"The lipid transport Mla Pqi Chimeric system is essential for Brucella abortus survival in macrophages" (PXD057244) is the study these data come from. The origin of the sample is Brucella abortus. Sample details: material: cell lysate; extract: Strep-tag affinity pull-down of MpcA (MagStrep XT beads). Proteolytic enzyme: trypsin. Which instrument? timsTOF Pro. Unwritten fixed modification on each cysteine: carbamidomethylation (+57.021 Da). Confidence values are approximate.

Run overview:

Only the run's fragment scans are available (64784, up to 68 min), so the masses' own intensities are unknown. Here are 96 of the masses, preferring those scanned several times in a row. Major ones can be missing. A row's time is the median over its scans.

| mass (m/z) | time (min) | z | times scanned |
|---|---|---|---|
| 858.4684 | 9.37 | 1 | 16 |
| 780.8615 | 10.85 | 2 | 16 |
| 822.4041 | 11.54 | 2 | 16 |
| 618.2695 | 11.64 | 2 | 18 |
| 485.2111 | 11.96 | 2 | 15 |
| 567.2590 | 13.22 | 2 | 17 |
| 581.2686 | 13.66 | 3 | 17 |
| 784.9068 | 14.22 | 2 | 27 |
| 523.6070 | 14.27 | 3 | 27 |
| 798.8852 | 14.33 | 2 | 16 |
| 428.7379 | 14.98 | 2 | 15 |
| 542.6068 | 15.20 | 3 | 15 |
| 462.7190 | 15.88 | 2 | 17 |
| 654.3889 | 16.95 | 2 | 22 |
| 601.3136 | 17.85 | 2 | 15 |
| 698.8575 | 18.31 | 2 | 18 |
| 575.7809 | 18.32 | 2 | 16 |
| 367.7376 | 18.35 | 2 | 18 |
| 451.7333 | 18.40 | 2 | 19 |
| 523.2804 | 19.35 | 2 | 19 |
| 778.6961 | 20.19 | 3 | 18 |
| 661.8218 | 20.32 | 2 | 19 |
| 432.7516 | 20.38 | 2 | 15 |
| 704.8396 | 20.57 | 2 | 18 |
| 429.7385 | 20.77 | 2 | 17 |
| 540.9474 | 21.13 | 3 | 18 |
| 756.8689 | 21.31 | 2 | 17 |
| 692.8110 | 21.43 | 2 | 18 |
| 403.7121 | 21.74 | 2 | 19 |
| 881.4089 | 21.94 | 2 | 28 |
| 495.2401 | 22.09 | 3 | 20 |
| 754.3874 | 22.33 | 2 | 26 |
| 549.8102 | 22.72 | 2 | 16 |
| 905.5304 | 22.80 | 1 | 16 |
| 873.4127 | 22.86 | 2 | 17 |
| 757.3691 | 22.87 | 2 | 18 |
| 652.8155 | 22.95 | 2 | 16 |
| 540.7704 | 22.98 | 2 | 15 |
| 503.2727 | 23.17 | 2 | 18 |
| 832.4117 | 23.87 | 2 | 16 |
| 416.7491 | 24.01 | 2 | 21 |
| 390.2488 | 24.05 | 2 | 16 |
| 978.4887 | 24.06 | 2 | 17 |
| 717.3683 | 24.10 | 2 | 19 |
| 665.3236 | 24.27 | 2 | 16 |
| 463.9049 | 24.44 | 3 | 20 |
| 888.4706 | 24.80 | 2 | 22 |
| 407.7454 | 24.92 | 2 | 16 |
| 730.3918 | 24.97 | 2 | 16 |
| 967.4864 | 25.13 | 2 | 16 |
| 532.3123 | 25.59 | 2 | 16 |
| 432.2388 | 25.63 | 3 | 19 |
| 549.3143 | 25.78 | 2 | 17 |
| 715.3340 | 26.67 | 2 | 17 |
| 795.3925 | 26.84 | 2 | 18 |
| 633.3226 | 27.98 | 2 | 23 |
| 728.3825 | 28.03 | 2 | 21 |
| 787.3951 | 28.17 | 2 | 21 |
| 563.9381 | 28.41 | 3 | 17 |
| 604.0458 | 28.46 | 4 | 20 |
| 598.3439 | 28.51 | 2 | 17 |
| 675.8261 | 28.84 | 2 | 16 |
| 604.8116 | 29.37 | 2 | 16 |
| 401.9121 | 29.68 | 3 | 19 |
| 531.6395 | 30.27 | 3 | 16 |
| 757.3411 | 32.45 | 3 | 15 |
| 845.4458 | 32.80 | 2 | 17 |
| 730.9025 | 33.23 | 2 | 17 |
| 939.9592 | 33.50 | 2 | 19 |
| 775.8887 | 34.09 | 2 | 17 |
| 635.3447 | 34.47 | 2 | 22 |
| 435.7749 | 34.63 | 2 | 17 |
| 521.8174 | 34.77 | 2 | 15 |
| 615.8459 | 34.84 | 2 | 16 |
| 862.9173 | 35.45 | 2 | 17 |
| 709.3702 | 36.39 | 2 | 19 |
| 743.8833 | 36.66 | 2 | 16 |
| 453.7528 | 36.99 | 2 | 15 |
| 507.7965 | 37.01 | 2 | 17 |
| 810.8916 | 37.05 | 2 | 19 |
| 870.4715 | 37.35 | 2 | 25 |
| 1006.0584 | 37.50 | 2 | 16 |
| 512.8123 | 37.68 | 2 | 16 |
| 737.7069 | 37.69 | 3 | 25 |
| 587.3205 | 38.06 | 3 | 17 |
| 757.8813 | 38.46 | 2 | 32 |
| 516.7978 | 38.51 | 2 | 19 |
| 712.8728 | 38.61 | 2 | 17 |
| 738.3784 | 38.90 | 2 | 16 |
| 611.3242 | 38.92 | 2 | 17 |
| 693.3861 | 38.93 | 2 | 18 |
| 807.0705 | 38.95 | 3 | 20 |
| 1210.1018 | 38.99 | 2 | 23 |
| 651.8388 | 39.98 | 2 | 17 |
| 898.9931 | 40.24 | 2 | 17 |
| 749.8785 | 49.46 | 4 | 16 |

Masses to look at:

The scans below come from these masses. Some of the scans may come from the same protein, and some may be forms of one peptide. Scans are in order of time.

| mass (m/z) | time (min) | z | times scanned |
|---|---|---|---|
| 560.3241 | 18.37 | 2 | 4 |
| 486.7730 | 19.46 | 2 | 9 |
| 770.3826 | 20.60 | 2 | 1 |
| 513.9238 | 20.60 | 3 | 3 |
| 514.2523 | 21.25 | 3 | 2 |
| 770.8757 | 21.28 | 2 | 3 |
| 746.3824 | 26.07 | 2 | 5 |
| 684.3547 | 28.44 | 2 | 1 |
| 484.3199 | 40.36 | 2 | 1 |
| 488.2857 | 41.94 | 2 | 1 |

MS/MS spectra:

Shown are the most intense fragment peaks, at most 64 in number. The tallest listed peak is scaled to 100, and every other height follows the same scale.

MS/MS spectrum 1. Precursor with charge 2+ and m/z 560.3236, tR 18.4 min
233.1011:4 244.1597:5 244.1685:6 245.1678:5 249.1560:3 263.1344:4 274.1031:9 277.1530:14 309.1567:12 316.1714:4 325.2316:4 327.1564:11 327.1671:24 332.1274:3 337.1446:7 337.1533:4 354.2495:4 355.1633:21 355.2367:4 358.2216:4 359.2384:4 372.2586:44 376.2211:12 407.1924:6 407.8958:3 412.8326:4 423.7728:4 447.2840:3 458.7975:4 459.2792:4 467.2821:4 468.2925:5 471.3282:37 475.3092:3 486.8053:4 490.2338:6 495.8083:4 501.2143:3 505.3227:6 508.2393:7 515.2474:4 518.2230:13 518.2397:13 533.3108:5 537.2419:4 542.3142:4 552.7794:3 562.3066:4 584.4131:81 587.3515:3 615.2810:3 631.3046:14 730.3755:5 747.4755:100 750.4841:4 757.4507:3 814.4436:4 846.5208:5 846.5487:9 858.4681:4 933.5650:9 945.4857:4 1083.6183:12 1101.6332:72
Sequences that fit:
  EGSVYIVKPK, 0.99
What each peak is:
y2	244.1685
b3	274.1031
int YI	277.1530
y3-H2O	354.2495
b4-H2O	355.1633
y3-NH3	355.2367
y3	372.2586
int VYI	376.2211
int GSVY	407.1924
y7^2	423.7728
y4	471.3282
y9-H2O^2	486.8053
y9^2	495.8083
b5-H2O	518.2230
y5	584.4131
b6-H2O	631.3046
b7-H2O	730.3755
y6	747.4755
y7	846.5487
b8-H2O	858.4681
y8	933.5650

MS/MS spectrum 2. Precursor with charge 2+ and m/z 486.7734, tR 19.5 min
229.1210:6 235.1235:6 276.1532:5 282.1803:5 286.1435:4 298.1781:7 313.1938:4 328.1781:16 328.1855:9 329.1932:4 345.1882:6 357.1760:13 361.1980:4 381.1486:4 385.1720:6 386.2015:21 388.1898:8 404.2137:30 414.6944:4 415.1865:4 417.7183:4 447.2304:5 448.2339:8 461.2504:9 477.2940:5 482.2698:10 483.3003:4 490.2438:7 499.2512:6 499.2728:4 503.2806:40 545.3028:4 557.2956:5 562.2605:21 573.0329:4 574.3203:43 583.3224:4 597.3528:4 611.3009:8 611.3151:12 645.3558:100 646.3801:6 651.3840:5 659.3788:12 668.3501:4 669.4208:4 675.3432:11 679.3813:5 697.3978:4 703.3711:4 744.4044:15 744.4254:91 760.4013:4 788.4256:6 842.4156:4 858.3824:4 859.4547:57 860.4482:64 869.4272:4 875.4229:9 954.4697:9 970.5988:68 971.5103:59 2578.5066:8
Sequences that fit:
  IDVAAVQEK, 0.99
What each peak is:
b2	229.1210
y2	276.1532
b3	328.1855
int VQE	357.1760
y3-H2O	386.2015
y3	404.2137
y4	503.2806
y5-NH3	557.2956
y5	574.3203
y6	645.3558
b7-H2O	679.3813
b7	697.3978
y7	744.4254
y8-NH3	842.4156
y8	859.4547
Probable second peptide in the scan: ADLLDGTNR/2 at m/z 487.75, with y4 447.2304, y5 562.2605, y6 675.3432, y7 788.4256

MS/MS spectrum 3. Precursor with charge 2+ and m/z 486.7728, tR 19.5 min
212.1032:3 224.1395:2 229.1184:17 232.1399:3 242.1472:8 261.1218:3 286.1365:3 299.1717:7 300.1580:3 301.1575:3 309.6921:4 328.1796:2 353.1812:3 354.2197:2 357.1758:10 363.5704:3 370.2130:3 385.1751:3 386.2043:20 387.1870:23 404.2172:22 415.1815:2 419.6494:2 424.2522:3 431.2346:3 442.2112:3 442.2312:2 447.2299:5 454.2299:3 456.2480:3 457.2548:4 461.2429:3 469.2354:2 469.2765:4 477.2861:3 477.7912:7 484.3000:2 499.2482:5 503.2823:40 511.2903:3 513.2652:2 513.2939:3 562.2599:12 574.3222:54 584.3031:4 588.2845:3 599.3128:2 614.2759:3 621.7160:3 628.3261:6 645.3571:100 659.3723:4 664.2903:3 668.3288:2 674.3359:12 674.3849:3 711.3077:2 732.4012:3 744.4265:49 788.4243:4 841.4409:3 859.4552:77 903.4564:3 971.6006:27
The same precursor as scan 2 and at about the same time. Recurring here: that scan's b2, y3, y4, y5, y6, y7 and y8.
Sequences that fit:
  IDVAAVQEK, 0.99
What each peak is:
b2	229.1184
int AVQ	299.1717
int VQE	357.1758
y3-H2O	386.2043
y3-NH3	387.1870
y3	404.2172
y4	503.2823
y5	574.3222
y6-NH3	628.3261
y6	645.3571
y7	744.4265
y8-H2O	841.4409
y8	859.4552
Probable second peptide in the scan: ADLLDGTNR/2 at m/z 487.75, with b3 300.1580, y4 447.2299, y5 562.2599, y7 788.4243, y8 903.4564

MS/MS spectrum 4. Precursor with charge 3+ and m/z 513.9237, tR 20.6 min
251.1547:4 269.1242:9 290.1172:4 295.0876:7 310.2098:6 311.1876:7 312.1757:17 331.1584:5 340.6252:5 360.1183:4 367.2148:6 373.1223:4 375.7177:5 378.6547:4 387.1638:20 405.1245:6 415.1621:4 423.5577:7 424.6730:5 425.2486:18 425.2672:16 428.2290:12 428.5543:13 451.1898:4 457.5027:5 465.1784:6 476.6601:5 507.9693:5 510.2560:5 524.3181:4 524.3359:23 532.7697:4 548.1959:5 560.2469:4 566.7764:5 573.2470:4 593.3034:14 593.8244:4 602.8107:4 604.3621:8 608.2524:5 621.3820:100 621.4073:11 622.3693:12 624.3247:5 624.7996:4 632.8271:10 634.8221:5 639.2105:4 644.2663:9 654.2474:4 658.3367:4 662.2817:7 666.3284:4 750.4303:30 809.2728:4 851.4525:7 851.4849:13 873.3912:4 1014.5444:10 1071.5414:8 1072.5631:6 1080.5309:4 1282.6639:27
Sequences that fit:
  EQPNGYTEPVLHR, 0.99
What each peak is:
int PNG	269.1242
y2	312.1757
y6^2	375.7177
y3	425.2672
b4-H2O	451.1898
y4	524.3359
y10^2	593.3034
y5-NH3	604.3621
y5	621.3820
y11-H2O^2	632.8271
int PNGYTE	662.2817
y6	750.4303
y7	851.4849
y8	1014.5444
y9	1071.5414
y11	1282.6639

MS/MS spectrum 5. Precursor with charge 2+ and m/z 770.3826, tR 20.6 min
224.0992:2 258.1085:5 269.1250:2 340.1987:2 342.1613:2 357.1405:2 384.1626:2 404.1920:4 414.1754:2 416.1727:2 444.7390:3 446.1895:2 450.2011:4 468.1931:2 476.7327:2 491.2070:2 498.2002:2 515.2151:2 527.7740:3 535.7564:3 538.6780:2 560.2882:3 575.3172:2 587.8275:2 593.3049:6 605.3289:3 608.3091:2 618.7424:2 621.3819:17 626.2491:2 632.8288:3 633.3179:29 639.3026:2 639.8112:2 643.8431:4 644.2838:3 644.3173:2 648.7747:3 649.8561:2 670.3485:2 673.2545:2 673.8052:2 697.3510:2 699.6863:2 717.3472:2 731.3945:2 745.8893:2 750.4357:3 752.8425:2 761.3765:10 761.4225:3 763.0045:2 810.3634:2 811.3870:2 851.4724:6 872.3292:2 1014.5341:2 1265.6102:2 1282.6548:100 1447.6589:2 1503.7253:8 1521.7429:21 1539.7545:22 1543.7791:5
Same neutral mass as scan 4, in a different charge state and at about the same time. Shared peaks include that scan's y5, y7, y8, y10^2 and y11.
Sequences that fit:
  EQPNGYTEPVLHR, 0.99
What each peak is:
b2	258.1085
int PNG	269.1250
y9-NH3^2	527.7740
y10^2	593.3049
y5	621.3819
y11-H2O^2	632.8288
y11-NH3^2	633.3179
y12-NH3^2	697.3510
parent-H2O^2	761.3765
y7	851.4724
y8	1014.5341
y11	1282.6548
parent	1539.7545

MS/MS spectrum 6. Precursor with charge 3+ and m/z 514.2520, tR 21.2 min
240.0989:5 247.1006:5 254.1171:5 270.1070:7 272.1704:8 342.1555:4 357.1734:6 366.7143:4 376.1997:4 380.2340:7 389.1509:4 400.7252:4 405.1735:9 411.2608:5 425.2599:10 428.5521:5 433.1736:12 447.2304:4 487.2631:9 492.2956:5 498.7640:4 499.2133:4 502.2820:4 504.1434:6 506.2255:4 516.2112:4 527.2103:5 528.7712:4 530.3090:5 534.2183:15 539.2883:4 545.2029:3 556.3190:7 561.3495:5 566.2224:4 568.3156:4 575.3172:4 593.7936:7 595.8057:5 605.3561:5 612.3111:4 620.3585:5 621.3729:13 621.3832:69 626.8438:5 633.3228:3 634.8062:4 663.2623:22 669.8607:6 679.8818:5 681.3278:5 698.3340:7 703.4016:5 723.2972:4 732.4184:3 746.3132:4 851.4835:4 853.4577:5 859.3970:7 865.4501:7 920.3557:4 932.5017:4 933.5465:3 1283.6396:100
Compared with scan 5, the neutral mass is about 0.98 Da heavier. Shared peaks include scan 5's y5 and y7. Moved by the same mass, divided by the ion's charge: that scan's y10^2 to 593.7936, y11 to 1283.6396.
Sequences that fit:
  EQPN[Deamidated]GYTEPVLHR, 0.95
What each peak is:
b2-H2O	240.0989
int PN[Deamidated]G	270.1070
y6-H2O^2	366.7143
y3	425.2599
y11^3	428.5521
int PN[Deamidated]GY	433.1736
y8-H2O^2	498.7640
a5	499.2133
b5	527.2103
int PN[Deamidated]GYT	534.2183
y10^2	593.7936
y5	621.3832
y11-H2O^2	633.3228
int PN[Deamidated]GYTE	663.2623
y6-H2O	732.4184
y7	851.4835
b8	920.3557
y11	1283.6396

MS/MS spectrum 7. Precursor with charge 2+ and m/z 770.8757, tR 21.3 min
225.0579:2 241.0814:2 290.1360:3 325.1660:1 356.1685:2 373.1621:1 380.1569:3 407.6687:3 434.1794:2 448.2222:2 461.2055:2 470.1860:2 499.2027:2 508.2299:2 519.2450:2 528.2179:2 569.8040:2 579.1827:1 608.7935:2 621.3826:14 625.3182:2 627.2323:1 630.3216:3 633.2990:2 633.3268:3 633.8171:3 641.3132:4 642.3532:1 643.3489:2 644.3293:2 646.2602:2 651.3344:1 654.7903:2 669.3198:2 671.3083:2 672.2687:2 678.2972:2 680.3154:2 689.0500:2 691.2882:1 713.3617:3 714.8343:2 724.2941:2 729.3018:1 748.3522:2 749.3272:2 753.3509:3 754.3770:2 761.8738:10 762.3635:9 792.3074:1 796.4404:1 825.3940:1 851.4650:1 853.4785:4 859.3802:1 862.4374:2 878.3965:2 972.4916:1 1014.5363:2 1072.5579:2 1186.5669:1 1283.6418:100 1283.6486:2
Same neutral mass as scan 6, in a different charge state and at about the same time. Shared peaks include scan 6's y5, y7 and y11.
Sequences that fit:
  EQPN[Deamidated]GYTEPVLHR, 0.90
What each peak is:
b2-NH3	241.0814
b4	470.1860
y5	621.3826
y11-H2O^2	633.3268
y11-NH3^2	633.8171
b6-H2O	672.2687
parent-H2O^2	761.8738
parent-NH3^2	762.3635
y7	851.4650
y8	1014.5363
y10	1186.5669
y11	1283.6418

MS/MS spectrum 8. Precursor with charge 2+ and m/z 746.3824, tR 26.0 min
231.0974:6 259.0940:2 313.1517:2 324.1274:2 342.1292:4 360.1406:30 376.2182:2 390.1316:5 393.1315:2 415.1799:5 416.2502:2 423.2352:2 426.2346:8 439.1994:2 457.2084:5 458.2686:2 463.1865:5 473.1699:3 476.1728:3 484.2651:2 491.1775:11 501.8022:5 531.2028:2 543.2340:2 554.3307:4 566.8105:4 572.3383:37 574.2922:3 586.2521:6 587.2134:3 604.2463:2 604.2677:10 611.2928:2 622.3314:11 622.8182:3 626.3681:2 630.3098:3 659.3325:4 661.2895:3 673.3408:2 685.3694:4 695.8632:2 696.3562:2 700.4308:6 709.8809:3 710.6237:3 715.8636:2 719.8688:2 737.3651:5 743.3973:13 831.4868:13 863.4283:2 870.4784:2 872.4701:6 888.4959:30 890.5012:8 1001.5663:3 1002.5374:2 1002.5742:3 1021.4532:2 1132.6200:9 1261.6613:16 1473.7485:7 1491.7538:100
Sequences that fit:
  TEEMLGMKPNTLK, 0.99
What each peak is:
b2	231.0974
int EE	259.0940
int PNT	313.1517
b3-H2O	342.1292
b3	360.1406
int EEM	390.1316
int PNTL	426.2346
y4-NH3	458.2686
a4	463.1865
b4-H2O	473.1699
b4	491.1775
y5-H2O	554.3307
y10^2	566.8105
y5	572.3383
b5-H2O	586.2521
b5	604.2677
y11-H2O^2	622.3314
y11-NH3^2	622.8182
b6	661.2895
b12^2	673.3408
y12^2	695.8632
y6	700.4308
parent-H2O^2	737.3651
y7	831.4868
y8-H2O	870.4784
y8	888.4959
y9	1001.5663
y9 iso1	1002.5742
y10	1132.6200
y11	1261.6613
parent	1491.7538

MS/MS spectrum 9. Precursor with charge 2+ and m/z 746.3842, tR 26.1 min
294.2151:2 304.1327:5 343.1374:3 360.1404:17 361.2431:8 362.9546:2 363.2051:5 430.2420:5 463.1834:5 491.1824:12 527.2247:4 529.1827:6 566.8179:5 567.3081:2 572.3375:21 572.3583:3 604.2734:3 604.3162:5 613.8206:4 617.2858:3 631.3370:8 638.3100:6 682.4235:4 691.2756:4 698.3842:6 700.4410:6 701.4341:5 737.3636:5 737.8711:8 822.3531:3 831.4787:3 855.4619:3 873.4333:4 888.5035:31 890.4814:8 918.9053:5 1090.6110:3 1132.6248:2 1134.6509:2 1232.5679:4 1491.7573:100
Same precursor as scan 8 and at about the same time. Recurring here: that scan's b4, b5, y5, y6, y7, y8, y10 and y10^2.
Sequences that fit:
  TEEMLGMKPNTLK, 0.99
What each peak is:
b3	360.1404
y3	361.2431
a4	463.1834
b4	491.1824
y10^2	566.8179
y5	572.3375
b5	604.2734
y11^2	631.3370
y6-H2O	682.4235
y6	700.4410
parent-NH3^2	737.8711
y7	831.4787
y8	888.5035
y10	1132.6248
b11	1232.5679
parent	1491.7573

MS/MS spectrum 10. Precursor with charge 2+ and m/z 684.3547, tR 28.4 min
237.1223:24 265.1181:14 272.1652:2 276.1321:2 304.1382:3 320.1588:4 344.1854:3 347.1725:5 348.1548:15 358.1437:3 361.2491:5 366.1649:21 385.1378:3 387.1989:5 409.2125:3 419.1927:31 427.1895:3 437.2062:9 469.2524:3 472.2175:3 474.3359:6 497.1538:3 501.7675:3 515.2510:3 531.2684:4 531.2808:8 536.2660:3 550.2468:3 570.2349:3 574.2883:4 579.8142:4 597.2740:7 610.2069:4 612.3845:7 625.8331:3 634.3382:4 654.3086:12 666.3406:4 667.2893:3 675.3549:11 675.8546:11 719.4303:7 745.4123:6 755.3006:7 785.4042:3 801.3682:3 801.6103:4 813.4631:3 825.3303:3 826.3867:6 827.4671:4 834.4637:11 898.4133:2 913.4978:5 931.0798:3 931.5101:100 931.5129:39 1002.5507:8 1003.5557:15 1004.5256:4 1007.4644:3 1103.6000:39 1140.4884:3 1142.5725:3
Sequences that fit:
  TYTAPDGSTLTLK, 0.99
What each peak is:
a2	237.1223
b2	265.1181
b3-H2O	348.1548
y3	361.2491
b3	366.1649
y8-NH3^2	409.2125
b4-H2O	419.1927
b4	437.2062
y4	474.3359
y10^2	501.7675
parent-H2O^2	675.3549
parent-NH3^2	675.8546
y7	719.4303
y8	834.4637
y9-H2O	913.4978
y9	931.5101
y10	1002.5507
b10	1007.4644
y11	1103.6000

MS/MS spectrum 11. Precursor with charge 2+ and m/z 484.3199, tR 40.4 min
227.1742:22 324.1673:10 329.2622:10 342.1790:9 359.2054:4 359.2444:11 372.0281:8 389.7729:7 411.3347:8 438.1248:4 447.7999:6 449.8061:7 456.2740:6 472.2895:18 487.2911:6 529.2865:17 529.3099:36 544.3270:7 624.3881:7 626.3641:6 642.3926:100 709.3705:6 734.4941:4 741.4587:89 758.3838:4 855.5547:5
Sequences that fit:
  LLVLGLPSR, 0.99
What each peak is:
b2	227.1742
y3-NH3	342.1790
y3	359.2054
y4	472.2895
y5	529.3099
y6-H2O	624.3881
y6	642.3926
y7	741.4587

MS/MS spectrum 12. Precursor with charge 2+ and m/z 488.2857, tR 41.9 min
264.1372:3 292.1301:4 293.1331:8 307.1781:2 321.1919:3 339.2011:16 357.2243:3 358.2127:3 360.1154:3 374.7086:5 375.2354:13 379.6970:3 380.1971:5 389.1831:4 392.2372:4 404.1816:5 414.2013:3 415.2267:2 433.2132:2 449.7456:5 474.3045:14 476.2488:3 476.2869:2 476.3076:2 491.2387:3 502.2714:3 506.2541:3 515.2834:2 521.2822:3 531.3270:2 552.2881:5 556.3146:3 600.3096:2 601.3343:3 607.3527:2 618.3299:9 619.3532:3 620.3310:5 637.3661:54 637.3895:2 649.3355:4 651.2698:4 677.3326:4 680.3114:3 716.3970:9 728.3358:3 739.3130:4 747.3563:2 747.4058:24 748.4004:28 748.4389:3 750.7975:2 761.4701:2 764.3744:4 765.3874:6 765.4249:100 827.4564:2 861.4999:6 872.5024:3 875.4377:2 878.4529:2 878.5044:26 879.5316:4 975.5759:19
Sequences that fit: not identified

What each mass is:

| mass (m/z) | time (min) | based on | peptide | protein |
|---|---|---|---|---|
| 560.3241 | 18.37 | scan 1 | EGSVYIVKPK | glcB |
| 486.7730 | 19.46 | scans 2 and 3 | IDVAAVQEK | glcB |
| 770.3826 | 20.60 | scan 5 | EQPNGYTEPVLHR | glcB |
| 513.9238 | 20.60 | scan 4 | EQPNGYTEPVLHR | glcB |
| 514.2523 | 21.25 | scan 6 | EQPN[Deamidated]GYTEPVLHR | glcB |
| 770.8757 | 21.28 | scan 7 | EQPN[Deamidated]GYTEPVLHR | glcB |
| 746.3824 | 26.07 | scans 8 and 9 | TEEMLGMKPNTLK | glcB |
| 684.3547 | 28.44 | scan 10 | TYTAPDGSTLTLK | glcB |
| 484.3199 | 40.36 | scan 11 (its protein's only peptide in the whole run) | LLVLGLPSR | Uncharacterized protein (Q576Y8) (rests on one peptide) |
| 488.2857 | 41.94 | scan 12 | unknown | - |

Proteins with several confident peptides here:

- Scans 1, 2, 3, 4, 5, 6, 7, 8, 9 and 10: 5 peptides of Malate synthase G (glcB, Q57BM8). These scans cover residues 325-337, 393-402, 419-431, 561-569 and 707-719 of its 728 residues.